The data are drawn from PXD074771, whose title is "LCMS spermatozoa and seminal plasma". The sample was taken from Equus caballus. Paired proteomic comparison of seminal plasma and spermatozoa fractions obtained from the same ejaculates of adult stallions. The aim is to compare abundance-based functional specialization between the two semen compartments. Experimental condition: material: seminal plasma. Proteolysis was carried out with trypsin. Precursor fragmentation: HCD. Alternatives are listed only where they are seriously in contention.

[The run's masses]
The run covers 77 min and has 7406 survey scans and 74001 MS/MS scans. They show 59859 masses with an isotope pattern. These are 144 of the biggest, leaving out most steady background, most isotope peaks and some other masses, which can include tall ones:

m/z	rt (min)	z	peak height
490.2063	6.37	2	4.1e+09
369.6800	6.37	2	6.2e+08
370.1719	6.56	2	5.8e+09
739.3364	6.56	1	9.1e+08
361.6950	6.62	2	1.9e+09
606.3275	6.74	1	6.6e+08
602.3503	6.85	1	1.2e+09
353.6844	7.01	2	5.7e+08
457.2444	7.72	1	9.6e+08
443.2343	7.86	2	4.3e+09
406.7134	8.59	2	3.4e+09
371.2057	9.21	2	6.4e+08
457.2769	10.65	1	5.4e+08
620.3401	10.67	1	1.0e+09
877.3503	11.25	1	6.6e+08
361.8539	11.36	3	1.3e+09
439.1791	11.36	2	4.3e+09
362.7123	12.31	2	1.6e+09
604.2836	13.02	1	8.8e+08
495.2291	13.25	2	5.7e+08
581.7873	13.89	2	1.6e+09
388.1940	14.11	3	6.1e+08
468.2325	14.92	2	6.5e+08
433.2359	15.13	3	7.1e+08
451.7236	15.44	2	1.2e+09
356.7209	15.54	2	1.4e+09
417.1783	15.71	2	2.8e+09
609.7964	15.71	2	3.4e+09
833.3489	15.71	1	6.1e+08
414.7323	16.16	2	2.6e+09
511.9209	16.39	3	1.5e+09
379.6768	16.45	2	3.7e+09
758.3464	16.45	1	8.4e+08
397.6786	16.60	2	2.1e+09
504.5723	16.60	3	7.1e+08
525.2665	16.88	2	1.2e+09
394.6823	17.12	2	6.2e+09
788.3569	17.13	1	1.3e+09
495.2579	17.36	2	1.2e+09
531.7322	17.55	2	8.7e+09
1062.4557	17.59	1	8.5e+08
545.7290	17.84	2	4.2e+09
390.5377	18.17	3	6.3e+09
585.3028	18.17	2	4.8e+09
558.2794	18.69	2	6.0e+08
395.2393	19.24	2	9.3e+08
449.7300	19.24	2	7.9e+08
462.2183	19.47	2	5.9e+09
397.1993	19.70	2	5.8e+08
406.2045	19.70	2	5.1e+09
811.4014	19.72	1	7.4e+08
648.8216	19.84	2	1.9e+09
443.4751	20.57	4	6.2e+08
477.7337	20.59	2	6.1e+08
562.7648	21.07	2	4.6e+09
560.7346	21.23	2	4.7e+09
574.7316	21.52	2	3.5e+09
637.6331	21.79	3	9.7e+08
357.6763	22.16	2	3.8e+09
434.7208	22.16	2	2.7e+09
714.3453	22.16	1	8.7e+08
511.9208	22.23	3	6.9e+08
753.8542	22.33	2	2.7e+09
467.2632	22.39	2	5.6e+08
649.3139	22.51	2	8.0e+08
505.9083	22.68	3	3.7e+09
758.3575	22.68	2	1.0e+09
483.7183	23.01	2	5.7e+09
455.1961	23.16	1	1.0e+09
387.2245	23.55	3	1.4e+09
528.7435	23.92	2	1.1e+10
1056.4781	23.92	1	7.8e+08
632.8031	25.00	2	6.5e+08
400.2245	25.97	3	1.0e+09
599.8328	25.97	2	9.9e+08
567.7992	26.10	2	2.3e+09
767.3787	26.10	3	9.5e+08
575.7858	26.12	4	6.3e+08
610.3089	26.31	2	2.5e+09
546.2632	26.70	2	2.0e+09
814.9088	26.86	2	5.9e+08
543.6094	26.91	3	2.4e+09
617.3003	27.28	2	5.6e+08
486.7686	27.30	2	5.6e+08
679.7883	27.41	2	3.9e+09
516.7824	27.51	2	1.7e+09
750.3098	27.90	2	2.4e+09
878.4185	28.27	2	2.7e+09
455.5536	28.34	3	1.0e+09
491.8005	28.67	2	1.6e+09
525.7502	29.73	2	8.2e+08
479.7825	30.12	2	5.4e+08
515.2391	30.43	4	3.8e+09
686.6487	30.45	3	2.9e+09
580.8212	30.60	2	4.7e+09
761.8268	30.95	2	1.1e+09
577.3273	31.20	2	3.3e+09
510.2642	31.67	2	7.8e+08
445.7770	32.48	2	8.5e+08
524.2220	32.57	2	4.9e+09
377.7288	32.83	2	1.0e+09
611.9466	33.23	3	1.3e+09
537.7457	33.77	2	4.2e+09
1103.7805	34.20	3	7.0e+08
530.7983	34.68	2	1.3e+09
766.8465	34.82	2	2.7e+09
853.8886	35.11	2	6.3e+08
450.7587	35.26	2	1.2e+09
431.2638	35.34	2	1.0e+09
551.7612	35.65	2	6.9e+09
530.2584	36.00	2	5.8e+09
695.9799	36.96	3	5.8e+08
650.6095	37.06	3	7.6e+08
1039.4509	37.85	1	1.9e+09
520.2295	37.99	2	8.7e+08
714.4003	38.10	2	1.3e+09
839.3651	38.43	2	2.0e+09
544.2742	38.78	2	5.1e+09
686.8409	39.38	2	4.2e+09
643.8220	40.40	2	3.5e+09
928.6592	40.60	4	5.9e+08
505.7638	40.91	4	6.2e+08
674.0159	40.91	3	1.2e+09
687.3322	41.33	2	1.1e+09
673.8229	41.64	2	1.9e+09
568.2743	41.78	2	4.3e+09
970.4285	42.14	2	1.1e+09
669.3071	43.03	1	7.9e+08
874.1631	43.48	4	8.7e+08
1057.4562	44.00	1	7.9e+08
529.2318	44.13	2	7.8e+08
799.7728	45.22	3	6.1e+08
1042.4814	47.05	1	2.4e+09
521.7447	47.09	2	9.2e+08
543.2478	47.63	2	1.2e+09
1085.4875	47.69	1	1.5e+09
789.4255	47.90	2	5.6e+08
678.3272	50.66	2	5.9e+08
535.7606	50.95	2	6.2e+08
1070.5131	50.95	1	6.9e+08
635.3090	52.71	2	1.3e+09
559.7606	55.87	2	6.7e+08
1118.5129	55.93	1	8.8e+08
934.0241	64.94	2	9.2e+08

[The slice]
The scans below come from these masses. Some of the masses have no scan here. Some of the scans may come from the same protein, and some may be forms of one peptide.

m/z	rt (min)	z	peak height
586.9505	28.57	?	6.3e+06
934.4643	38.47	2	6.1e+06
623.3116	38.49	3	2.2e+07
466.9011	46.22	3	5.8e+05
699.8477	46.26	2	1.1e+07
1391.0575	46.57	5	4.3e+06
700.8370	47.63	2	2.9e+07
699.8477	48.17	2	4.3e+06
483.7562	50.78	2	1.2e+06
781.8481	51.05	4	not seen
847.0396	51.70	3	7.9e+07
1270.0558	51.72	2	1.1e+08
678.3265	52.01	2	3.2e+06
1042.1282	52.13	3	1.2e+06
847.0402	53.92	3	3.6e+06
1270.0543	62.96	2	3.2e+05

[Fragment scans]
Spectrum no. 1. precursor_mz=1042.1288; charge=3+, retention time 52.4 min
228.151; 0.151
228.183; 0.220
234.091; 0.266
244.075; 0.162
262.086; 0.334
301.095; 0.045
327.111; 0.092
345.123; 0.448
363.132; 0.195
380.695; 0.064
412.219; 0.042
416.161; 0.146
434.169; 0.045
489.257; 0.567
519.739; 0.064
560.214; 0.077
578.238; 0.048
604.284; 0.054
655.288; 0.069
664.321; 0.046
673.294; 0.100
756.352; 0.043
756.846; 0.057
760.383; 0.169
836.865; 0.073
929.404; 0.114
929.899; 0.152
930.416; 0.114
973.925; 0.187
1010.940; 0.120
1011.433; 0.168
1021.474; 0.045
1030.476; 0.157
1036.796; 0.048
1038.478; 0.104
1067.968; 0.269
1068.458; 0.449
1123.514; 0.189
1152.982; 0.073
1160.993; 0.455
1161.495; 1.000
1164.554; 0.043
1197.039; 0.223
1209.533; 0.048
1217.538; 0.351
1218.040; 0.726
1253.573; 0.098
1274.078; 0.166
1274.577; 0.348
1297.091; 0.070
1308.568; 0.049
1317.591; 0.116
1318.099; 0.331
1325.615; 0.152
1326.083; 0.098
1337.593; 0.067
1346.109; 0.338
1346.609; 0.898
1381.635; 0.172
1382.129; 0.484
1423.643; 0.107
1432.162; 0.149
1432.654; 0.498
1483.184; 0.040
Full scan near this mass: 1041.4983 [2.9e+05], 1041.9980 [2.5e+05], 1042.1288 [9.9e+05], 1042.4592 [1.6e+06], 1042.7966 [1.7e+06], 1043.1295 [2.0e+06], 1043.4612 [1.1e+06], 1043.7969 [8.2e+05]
Best match: C[+57.0215]TTAGSLLWNYWC[+57.0215]SVTADYDRDGAWR (prob. 99%)
Peaks accounted for: 234.09 (a2), 244.08 (b2-H2O), 262.09 (b2), 345.12 (b3-H2O), 363.13 (b3), 380.70 (y6^2+), 416.16 (b4-H2O), 434.17 (b4), 489.26 (y4), 519.74 (y8^2+), 560.21 (b6-H2O), 604.28 (y5), 673.29 (b7-H2O), 756.35 (y13^2+), 760.38 (y6), 929.40 (y15^2+), 929.90 (y15^2+ isotope), 1010.94 (y16^2+), 1011.43 (y16^2+ isotope), 1038.48 (y8), 1067.97 (y17^2+), 1160.99 (y18^2+), 1161.50 (y18^2+ isotope), 1217.54 (y19^2+), 1218.04 (y19^2+ isotope), 1274.08 (y20^2+), 1274.58 (y20^2+ isotope), 1308.57 (y11-NH3), 1317.59 (y21^2+), 1318.10 (y21^2+ isotope), 1337.59 (y22-NH3^2+), 1346.11 (y22^2+), 1346.61 (y22^2+ isotope), 1381.64 (y23^2+), 1382.13 (y23^2+ isotope), 1423.64 (y24-NH3^2+), 1432.16 (y24^2+)

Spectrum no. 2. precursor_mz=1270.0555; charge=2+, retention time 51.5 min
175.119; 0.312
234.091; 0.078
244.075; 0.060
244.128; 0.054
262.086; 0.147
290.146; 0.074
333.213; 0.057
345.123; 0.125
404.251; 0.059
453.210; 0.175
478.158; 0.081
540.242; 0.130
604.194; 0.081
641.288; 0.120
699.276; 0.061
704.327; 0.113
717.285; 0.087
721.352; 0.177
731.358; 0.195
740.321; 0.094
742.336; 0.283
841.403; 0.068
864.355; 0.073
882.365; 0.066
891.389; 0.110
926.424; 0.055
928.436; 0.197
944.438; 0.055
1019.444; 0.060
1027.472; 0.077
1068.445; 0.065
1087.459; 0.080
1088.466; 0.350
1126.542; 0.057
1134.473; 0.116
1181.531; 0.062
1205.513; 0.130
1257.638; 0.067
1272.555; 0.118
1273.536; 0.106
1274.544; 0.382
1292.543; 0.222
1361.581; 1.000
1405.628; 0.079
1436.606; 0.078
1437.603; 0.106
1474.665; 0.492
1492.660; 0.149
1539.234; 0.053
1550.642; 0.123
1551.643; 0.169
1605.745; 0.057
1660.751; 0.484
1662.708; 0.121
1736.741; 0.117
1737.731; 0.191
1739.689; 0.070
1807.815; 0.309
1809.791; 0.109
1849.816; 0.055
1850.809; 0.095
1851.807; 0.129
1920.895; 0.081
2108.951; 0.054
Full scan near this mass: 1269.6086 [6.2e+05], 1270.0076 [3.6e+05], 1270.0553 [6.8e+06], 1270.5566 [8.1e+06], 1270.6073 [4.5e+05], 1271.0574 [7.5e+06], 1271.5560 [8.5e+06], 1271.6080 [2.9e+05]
Compared with scan 1, the neutral mass is about 585.27 Da lighter. Recurring here: that scan's b2. Moved by the same mass: scan 1's y6 to 175.12 (y1 here), y8 to 453.21 (y3 here).
Best match: C[+57.0215]TTAGSLLWNYWC[+57.0215]SVTADYDR (prob. 90%)
Peaks accounted for: 175.12 (y1), 234.09 (a2), 244.08 (b2-H2O), 262.09 (b2), 290.15 (y2), 345.12 (b3-H2O), 453.21 (y3), 740.32 (y6), 926.42 (y8), 1068.45 (y9-H2O), 1181.53 (y20-NH3^2+)

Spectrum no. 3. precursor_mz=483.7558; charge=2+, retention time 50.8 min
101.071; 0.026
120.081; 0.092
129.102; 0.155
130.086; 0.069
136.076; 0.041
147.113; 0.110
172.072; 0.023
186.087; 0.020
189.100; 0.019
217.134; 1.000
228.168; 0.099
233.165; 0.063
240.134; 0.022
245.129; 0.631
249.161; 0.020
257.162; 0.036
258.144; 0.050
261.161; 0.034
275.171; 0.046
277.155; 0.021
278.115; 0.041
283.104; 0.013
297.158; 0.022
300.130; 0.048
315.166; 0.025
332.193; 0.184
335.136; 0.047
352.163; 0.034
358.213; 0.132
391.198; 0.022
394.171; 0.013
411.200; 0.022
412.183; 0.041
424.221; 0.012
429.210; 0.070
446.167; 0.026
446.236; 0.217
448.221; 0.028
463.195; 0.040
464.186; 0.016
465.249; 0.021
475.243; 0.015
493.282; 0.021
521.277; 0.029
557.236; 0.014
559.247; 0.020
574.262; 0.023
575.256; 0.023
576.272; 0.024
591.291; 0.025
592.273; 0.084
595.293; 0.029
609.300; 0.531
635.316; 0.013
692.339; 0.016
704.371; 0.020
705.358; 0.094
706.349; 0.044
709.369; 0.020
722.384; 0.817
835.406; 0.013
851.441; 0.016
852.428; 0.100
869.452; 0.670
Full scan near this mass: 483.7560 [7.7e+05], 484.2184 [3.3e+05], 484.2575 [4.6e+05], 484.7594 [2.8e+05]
Best match: PFIYNGQK (prob. 99%)
Peaks accounted for: 101.07 (Q immonium), 120.08 (F immonium), 129.10 (y1-H2O), 130.09 (y1-NH3), 136.08 (Y immonium), 147.11 (y1), 172.07 (internal NG), 186.09 (internal GQ), 217.13 (a2), 233.17 (internal FI-CO), 245.13 (b2), 249.16 (internal IY-CO), 257.16 (y2-H2O), 258.14 (y2-NH3), 261.16 (internal FI), 275.17 (y2), 277.16 (internal IY), 278.12 (internal YN), 300.13 (internal NGQ), 315.17 (y3-NH3), 332.19 (y3), 335.14 (internal YNG), 358.21 (b3), 391.20 (internal IYN), 424.22 (internal FIY), 429.21 (y4-NH3), 446.24 (y4), 448.22 (internal IYNG), 463.20 (internal YNGQ), 475.24 (p-NH3^2+), 493.28 (a4), 521.28 (b4), 592.27 (y5-NH3), 609.30 (y5), 635.32 (b5), 692.34 (b6), 705.36 (y6-NH3), 722.38 (y6), 852.43 (y7-NH3), 869.45 (y7)

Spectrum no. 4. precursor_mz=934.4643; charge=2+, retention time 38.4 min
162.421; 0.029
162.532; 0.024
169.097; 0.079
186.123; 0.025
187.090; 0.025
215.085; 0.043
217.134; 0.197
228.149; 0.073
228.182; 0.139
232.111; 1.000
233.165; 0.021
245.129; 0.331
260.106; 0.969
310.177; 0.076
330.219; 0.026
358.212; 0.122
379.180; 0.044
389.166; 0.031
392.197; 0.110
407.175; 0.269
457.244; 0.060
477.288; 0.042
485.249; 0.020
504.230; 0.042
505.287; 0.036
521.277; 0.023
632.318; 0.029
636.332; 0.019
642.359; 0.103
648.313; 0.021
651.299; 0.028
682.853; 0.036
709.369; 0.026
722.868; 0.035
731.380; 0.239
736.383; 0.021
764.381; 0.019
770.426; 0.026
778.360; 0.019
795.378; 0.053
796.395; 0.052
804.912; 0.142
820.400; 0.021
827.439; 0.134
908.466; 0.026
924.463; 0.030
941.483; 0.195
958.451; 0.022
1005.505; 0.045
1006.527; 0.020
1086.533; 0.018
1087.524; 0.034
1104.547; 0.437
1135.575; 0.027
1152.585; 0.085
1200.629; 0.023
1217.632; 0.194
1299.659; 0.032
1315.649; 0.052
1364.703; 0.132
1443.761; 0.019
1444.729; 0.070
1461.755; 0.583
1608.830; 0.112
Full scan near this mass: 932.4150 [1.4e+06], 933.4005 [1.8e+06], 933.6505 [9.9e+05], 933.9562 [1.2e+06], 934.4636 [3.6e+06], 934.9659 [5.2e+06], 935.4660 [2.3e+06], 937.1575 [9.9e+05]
Best match: C[+57.0215]VFPFIYNGQK[+57.0215]FYK (prob. 90%)
Peaks accounted for: 217.13 (internal FP-CO), 232.11 (a2), 245.13 (internal FP), 260.11 (b2), 310.18 (y2), 358.21 (internal PFI), 379.18 (a3), 389.17 (b3-H2O), 392.20 (internal FPF), 407.18 (b3), 457.24 (y3), 485.25 (internal NGQK[+57.0215]), 504.23 (b4), 521.28 (internal PFIY), 642.36 (y4), 651.30 (b5), 682.85 (y10^2+), 722.87 (y11-NH3^2+), 731.38 (y11^2+), 736.38 (a6), 764.38 (b6), 770.43 (y5), 796.40 (y12-NH3^2+), 804.91 (y12^2+), 827.44 (y6), 924.46 (y7-NH3), 941.48 (y7), 1087.52 (y8-NH3), 1104.55 (y8), 1217.63 (y9), 1364.70 (y10), 1444.73 (y11-NH3), 1461.76 (y11), 1608.83 (y12)

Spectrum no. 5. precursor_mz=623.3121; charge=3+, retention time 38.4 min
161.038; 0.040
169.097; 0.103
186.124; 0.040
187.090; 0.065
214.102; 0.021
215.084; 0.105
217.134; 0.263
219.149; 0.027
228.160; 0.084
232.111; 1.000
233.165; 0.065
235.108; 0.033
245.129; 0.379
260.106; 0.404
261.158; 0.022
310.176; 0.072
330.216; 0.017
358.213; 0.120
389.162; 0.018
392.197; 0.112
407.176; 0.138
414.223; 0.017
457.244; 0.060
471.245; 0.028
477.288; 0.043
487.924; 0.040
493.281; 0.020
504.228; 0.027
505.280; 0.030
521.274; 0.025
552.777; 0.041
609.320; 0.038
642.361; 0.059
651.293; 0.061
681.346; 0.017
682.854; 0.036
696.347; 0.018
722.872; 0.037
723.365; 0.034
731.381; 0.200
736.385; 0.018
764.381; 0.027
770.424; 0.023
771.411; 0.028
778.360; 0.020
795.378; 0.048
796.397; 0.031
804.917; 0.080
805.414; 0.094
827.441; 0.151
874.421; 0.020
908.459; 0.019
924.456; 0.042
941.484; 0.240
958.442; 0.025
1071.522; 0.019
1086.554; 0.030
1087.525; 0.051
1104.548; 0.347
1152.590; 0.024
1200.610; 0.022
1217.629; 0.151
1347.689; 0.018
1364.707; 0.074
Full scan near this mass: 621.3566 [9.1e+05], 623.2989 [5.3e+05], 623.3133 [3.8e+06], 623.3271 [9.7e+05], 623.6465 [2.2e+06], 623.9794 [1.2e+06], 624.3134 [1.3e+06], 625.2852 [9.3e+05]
The same neutral mass as scan 4, in a different charge state and at about the same time. The peaks in common include that scan's y6, y7, y8, y9, y10, y10^2+, y11^2+ and y12^2+.
Best match: C[+57.0215]VFPFIYNGQK[+57.0215]FYK (prob. 90%)
Peaks accounted for: 217.13 (internal FP-CO), 232.11 (a2), 233.17 (internal FI-CO), 245.13 (internal FP), 260.11 (b2), 261.16 (internal FI), 310.18 (y2), 358.21 (internal PFI), 389.16 (b3-H2O), 392.20 (internal FPF), 407.18 (b3), 414.22 (y6^2+), 457.24 (y3), 471.25 (y7^2+), 487.92 (y11^3+), 504.23 (b4), 505.28 (internal FPFI), 521.27 (internal PFIY), 552.78 (y8^2+), 609.32 (y9^2+), 642.36 (y4), 651.29 (b5), 682.85 (y10^2+), 722.87 (y11-NH3^2+), 731.38 (y11^2+), 736.39 (a6), 764.38 (b6), 770.42 (y5), 796.40 (y12-NH3^2+), 804.92 (y12^2+), 805.41 (y12^2+ isotope), 827.44 (y6), 924.46 (y7-NH3), 941.48 (y7), 1087.53 (y8-NH3), 1104.55 (y8), 1200.61 (y9-NH3), 1217.63 (y9), 1364.71 (y10)

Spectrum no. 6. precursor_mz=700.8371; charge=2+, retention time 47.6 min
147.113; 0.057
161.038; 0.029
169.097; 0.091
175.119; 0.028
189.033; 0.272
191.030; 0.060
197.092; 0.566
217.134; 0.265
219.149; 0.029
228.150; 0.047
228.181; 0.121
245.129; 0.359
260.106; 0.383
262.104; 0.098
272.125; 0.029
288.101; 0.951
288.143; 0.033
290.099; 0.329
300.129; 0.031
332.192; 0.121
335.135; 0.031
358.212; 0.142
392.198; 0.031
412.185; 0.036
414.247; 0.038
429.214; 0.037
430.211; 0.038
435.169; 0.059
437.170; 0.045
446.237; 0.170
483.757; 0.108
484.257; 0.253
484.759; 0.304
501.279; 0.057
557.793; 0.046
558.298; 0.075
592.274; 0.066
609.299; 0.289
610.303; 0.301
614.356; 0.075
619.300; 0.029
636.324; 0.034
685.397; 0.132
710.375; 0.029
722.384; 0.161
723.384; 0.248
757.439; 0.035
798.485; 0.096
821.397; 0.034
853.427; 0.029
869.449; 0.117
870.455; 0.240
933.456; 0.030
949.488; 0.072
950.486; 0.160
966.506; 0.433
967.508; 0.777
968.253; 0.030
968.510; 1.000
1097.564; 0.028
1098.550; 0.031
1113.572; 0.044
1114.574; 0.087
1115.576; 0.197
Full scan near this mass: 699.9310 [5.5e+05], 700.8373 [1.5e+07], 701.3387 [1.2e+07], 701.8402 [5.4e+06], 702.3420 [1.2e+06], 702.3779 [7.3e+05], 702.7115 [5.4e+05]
Compared with scan 3, the neutral mass is about 434.16 Da heavier. The peaks in common include scan 3's y1, y3, y4, y5, y6 and y7.
Best match: [+27.9949]-C[+57.0215]VFPFIYNGQK (prob. 90%)
Peaks accounted for: 147.11 (y1), 161.04 (a1), 189.03 (b1), 260.11 (a2), 288.10 (b2), 300.13 (internal NGQ), 332.19 (y3), 335.14 (internal YNG), 358.21 (internal PFI), 392.20 (internal FPF), 429.21 (y4-NH3), 435.17 (b3), 446.24 (y4), 483.76 (y8^2+), 592.27 (y5-NH3), 609.30 (y5), 722.38 (y6), 869.45 (y7), 966.51 (y8), 1113.57 (y9)

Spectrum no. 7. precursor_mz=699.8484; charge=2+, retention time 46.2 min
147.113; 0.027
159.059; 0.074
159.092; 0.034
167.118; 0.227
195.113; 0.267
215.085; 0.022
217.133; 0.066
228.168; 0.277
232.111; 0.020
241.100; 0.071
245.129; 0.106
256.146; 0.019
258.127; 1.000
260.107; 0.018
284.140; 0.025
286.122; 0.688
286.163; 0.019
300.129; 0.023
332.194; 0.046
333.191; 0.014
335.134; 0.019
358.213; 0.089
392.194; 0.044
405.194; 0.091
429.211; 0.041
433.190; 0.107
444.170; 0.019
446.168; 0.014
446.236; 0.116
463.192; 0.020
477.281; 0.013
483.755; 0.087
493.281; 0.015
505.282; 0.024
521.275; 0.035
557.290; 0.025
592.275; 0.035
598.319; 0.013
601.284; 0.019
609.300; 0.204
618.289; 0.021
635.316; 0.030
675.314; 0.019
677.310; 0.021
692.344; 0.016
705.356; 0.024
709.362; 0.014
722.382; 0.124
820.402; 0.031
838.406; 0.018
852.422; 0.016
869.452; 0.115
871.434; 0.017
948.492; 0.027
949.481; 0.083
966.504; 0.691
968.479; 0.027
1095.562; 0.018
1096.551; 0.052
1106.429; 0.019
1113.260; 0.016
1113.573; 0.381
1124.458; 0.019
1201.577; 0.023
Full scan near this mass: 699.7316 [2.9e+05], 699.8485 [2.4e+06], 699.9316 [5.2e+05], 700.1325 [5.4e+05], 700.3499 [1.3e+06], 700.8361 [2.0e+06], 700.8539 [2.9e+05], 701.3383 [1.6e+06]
Against scan 6, the neutral mass is about 1.98 Da lighter. The peaks in common include scan 6's y3, y4, y5, y6, y7, y8, y8^2+ and y9. Moved by the same mass: scan 6's b2 to 286.12, b3 to 433.19.
Best match: [+26.0157]-C[+57.0215]VFPFIYNGQK (prob. 85%)
Peaks accounted for: 147.11 (y1), 159.06 (a1), 217.13 (internal FP-CO), 245.13 (internal FP), 258.13 (a2), 286.12 (b2), 300.13 (internal NGQ), 332.19 (y3), 335.13 (internal YNG), 358.21 (internal PFI), 392.19 (internal FPF), 405.19 (a3), 429.21 (y4-NH3), 433.19 (b3), 446.24 (y4), 463.19 (internal YNGQ), 483.76 (y8^2+), 505.28 (internal FPFI), 521.28 (internal PFIY), 557.29 (y9^2+), 592.28 (y5-NH3), 609.30 (y5), 635.32 (internal PFIYN), 677.31 (b5), 692.34 (internal PFIYNG), 705.36 (y6-NH3), 722.38 (y6), 852.42 (y7-NH3), 869.45 (y7), 949.48 (y8-NH3), 966.50 (y8), 1096.55 (y9-NH3), 1113.57 (y9)

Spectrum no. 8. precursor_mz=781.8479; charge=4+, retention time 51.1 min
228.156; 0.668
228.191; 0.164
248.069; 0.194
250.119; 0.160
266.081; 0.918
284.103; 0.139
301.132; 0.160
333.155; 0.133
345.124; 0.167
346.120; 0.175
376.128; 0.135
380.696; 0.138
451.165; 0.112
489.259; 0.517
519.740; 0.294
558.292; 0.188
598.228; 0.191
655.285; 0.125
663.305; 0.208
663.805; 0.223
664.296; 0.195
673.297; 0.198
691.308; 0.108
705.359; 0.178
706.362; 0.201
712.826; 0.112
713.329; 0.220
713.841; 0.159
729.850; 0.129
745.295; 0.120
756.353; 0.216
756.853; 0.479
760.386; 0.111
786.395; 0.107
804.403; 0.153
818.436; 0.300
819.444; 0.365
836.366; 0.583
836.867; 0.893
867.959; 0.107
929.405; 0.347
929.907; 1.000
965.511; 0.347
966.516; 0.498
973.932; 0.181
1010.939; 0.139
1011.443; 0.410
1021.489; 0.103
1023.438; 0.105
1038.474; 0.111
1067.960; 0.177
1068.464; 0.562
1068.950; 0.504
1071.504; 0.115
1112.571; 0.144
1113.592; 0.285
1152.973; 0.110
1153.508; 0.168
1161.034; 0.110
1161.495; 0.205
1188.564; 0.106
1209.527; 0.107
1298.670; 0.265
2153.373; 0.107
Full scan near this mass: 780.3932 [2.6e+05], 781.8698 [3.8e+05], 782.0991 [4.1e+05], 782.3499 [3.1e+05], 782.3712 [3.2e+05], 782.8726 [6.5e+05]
The same neutral mass as scan 1, in a different charge state. The peaks in common include that scan's y6, y6^2+, y8, y8^2+, y13^2+, y15^2+, y16^2+ and y17^2+.
Best match: C[+57.0215]TTAGSLLWNYWC[+57.0215]SVTADYDRDGAWR (prob. 99%)
Peaks accounted for: 345.12 (b3-H2O), 380.70 (y6^2+), 489.26 (y4), 519.74 (y8^2+), 663.31 (y11^2+), 663.81 (y11^2+ isotope), 673.30 (b7-H2O), 691.31 (b7), 712.83 (y12^2+), 756.35 (y13^2+), 760.39 (y6), 786.40 (b8-H2O), 804.40 (b8), 836.37 (y14^2+), 836.87 (y14^2+ isotope), 929.41 (y15^2+), 1010.94 (y16^2+), 1038.47 (y8), 1067.96 (y17^2+), 1153.51 (y9)
Another precursor seems to contribute: SGGKLDFLFFGQC[+57.0215]S [z=2] - 266.08 (y2), 451.17 (y4), 558.29 (b6), 598.23 (y5), 705.36 (b7), 965.51 (b9)

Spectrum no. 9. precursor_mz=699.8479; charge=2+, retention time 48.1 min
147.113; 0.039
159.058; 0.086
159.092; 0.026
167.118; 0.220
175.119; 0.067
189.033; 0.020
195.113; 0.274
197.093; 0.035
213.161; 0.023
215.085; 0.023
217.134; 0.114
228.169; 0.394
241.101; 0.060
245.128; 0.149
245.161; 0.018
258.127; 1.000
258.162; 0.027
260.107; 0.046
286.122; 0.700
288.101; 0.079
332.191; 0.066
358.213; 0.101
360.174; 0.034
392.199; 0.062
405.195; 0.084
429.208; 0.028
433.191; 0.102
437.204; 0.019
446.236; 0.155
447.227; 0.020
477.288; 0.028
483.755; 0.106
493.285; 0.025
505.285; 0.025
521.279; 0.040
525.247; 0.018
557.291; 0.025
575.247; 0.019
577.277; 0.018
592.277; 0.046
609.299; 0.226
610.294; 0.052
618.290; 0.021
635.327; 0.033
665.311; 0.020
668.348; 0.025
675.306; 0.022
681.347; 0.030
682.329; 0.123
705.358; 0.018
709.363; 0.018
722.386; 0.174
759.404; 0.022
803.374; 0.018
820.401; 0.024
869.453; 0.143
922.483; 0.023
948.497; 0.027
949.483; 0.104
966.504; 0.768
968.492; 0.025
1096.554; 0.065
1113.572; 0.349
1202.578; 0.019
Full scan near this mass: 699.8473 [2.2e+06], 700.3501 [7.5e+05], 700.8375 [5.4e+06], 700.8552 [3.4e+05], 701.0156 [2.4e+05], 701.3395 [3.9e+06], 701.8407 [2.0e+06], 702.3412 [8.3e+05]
The same precursor as scan 7, but 2 min later. Shared peaks include that scan's y4, y5, y6, y7, y8, y8^2+, y9 and y9^2+.
Best match: [+26.0157]-C[+57.0215]VFPFIYNGQK (prob. 85%)
Peaks accounted for: 147.11 (y1), 159.06 (a1), 217.13 (internal FP-CO), 245.13 (internal FP), 258.13 (a2), 286.12 (b2), 332.19 (y3), 358.21 (internal PFI), 392.20 (internal FPF), 405.20 (a3), 429.21 (y4-NH3), 433.19 (b3), 446.24 (y4), 483.76 (y8^2+), 505.29 (internal FPFI), 521.28 (internal PFIY), 557.29 (y9^2+), 592.28 (y5-NH3), 609.30 (y5), 705.36 (y6-NH3), 722.39 (y6), 869.45 (y7), 949.48 (y8-NH3), 966.50 (y8), 1096.55 (y9-NH3), 1113.57 (y9)

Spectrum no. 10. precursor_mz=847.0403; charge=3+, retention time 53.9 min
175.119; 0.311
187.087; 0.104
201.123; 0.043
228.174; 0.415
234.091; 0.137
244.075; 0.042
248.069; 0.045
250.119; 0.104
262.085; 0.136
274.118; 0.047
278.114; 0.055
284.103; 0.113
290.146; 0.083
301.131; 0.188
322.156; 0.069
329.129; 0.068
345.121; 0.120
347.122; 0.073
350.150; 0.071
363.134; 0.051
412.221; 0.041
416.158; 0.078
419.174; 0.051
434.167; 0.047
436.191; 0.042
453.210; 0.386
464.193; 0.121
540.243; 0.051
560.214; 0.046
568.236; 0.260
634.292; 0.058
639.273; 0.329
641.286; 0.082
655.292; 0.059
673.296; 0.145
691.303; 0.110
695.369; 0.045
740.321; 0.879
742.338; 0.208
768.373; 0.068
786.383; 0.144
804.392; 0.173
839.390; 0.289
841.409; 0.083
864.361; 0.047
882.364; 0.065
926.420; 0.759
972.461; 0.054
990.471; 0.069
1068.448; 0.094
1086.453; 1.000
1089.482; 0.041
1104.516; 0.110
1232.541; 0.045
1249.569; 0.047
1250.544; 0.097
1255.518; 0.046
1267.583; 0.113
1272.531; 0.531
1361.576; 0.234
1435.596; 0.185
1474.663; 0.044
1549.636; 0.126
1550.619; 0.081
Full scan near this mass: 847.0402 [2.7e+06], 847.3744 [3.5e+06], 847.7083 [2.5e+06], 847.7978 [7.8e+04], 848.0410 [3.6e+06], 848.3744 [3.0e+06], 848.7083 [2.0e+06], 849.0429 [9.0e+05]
Same neutral mass as scan 2, at another charge, but 2 min later. Recurring here: scan 2's b2, y1, y2, y3, y6 and y8.
Best match: C[+57.0215]TTAGSLLWNYWC[+57.0215]SVTADYDR (prob. 99%)
Peaks accounted for: 175.12 (y1), 201.12 (internal SL), 234.09 (a2), 244.08 (b2-H2O), 248.07 (internal C[+57.0215]S), 250.12 (internal NY-CO), 262.09 (b2), 278.11 (internal NY), 290.15 (y2), 301.13 (internal WN), 322.16 (internal YW-CO), 345.12 (b3-H2O), 350.15 (internal YW), 363.13 (b3), 416.16 (b4-H2O), 434.17 (b4), 453.21 (y3), 464.19 (internal WNY), 560.21 (b6-H2O), 568.24 (y4), 639.27 (y5), 673.30 (b7-H2O), 691.30 (b7), 740.32 (y6), 786.38 (b8-H2O), 804.39 (b8), 839.39 (y7), 926.42 (y8), 972.46 (b9-H2O), 990.47 (b9), 1068.45 (y9-H2O), 1086.45 (y9), 1104.52 (b10), 1249.57 (b11-H2O), 1250.54 (b11-NH3), 1267.58 (b11), 1272.53 (y10), 1435.60 (y11), 1549.64 (y12)

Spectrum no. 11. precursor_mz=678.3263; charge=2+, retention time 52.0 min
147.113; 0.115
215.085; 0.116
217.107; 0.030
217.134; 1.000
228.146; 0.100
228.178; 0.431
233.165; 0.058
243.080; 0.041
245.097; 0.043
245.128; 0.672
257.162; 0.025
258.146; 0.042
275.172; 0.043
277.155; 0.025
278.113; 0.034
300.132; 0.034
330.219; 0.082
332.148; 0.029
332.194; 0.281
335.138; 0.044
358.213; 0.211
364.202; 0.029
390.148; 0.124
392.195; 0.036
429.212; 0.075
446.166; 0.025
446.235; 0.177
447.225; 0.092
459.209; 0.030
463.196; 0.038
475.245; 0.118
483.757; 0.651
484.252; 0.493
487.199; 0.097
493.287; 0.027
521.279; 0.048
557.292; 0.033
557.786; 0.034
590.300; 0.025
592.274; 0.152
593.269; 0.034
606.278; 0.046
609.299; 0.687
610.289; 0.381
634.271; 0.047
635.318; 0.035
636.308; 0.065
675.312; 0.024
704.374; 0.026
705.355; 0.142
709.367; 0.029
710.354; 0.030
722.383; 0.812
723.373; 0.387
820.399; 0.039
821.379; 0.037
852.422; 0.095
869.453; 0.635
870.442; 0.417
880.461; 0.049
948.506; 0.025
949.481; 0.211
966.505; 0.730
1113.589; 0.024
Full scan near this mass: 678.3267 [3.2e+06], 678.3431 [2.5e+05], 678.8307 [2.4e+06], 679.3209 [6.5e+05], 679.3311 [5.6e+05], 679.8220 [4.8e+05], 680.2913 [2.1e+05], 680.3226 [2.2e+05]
Against scan 9, the neutral mass is about 43.04 Da lighter. The peaks in common include that scan's y3, y4, y5, y6, y7, y8, y8^2+ and y9^2+. Moved by the same mass: scan 9's b2 to 243.08, b3 to 390.15.
Best match: C[+39.9949]VFPFIYNGQK (prob. 75%)
Peaks accounted for: 147.11 (y1), 215.09 (a2), 217.13 (internal FP-CO), 243.08 (b2), 245.13 (internal FP), 257.16 (y2-H2O), 258.15 (y2-NH3), 275.17 (y2), 277.16 (internal IY), 278.11 (internal YN), 300.13 (internal NGQ), 332.19 (y3), 335.14 (internal YNG), 358.21 (internal PFI), 390.15 (b3), 392.20 (internal FPF), 429.21 (y4-NH3), 446.24 (y4), 459.21 (a4), 463.20 (internal YNGQ), 475.25 (y8-NH3^2+), 483.76 (y8^2+), 487.20 (b4), 521.28 (internal PFIY), 557.29 (y9^2+), 592.27 (y5-NH3), 606.28 (a5), 609.30 (y5), 634.27 (b5), 635.32 (internal PFIYN), 705.36 (y6-NH3), 722.38 (y6), 852.42 (y7-NH3), 869.45 (y7), 949.48 (y8-NH3), 966.51 (y8)

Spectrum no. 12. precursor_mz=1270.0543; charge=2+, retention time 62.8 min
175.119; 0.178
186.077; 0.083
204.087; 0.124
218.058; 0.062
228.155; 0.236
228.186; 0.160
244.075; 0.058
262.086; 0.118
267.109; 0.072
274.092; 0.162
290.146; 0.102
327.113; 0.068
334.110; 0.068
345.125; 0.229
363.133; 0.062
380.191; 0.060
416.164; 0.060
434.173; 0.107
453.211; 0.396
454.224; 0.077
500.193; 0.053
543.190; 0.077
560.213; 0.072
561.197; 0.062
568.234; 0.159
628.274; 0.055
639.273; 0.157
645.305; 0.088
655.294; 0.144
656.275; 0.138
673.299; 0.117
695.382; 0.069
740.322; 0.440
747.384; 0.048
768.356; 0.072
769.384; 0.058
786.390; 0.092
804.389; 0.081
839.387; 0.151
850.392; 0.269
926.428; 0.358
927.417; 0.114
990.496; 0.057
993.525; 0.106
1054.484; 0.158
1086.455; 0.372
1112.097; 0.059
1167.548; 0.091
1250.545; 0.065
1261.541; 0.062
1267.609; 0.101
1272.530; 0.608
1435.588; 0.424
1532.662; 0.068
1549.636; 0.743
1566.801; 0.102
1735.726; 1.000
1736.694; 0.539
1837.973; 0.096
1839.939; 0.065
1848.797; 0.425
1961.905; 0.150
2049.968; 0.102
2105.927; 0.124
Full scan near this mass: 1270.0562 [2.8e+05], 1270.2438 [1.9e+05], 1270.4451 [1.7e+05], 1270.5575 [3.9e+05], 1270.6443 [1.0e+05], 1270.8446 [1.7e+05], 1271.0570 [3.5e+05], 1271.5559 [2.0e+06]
The same precursor as scan 2, but 11 min later. Shared peaks include that scan's b2, y1, y2, y3, y6 and y8.
Best match: C[+57.0215]TTAGSLLWNYWC[+57.0215]SVTADYDR (prob. 99%)
Peaks accounted for: 175.12 (y1), 244.08 (b2-H2O), 262.09 (b2), 290.15 (y2), 345.13 (b3-H2O), 363.13 (b3), 416.16 (b4-H2O), 434.17 (b4), 453.21 (y3), 560.21 (b6-H2O), 568.23 (y4), 639.27 (y5), 673.30 (b7-H2O), 740.32 (y6), 786.39 (b8-H2O), 804.39 (b8), 839.39 (y7), 926.43 (y8), 1086.46 (y9), 1250.55 (b11-NH3), 1261.54 (p-NH3^2+), 1272.53 (y10), 1435.59 (y11), 1549.64 (y12), 1735.73 (y13), 1848.80 (y14), 1961.91 (y15), 2105.93 (y17)

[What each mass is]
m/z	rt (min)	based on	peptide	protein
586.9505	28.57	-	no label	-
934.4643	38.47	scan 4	C[+57.0215]VFPFIYNGQK[+57.0215]FYK	Fibronectin type-II domain-containing protein (A0A3Q2I063)
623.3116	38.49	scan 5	C[+57.0215]VFPFIYNGQK[+57.0215]FYK	Fibronectin type-II domain-containing protein (A0A3Q2I063)
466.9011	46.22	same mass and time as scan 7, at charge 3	[+26.0157]-C[+57.0215]VFPFIYNGQK	Fibronectin type-II domain-containing protein (A0A3Q2I063)
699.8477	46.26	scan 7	[+26.0157]-C[+57.0215]VFPFIYNGQK	Fibronectin type-II domain-containing protein (A0A3Q2I063)
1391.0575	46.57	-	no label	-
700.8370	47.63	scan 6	[+27.9949]-C[+57.0215]VFPFIYNGQK	Fibronectin type-II domain-containing protein (A0A3Q2I063)
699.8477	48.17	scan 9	[+26.0157]-C[+57.0215]VFPFIYNGQK	Fibronectin type-II domain-containing protein (A0A3Q2I063)
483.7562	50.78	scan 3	PFIYNGQK	Fibronectin type-II domain-containing protein (A0A3Q2I063)
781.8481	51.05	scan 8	C[+57.0215]TTAGSLLWNYWC[+57.0215]SVTADYDRDGAWR	Fibronectin type-II domain-containing protein (A0A3Q2I063)
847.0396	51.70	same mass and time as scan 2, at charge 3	C[+57.0215]TTAGSLLWNYWC[+57.0215]SVTADYDR	Fibronectin type-II domain-containing protein (A0A3Q2I063)
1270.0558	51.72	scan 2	C[+57.0215]TTAGSLLWNYWC[+57.0215]SVTADYDR	Fibronectin type-II domain-containing protein (A0A3Q2I063)
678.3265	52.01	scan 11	C[+39.9949]VFPFIYNGQK (uncertain)	Fibronectin type-II domain-containing protein (A0A3Q2I063), if the peptide is right
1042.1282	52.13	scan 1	C[+57.0215]TTAGSLLWNYWC[+57.0215]SVTADYDRDGAWR	Fibronectin type-II domain-containing protein (A0A3Q2I063)
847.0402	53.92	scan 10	C[+57.0215]TTAGSLLWNYWC[+57.0215]SVTADYDR	Fibronectin type-II domain-containing protein (A0A3Q2I063)
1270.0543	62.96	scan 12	C[+57.0215]TTAGSLLWNYWC[+57.0215]SVTADYDR	Fibronectin type-II domain-containing protein (A0A3Q2I063)

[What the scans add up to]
- Scans 1, 2, 3, 4, 5, 6, 7, 8, 9, 10 and 12: 5 peptides of Fibronectin type-II domain-containing protein (A0A3Q2I063). These scans cover residues 101-140 of its 142 residues. Scan 11 may belong here too.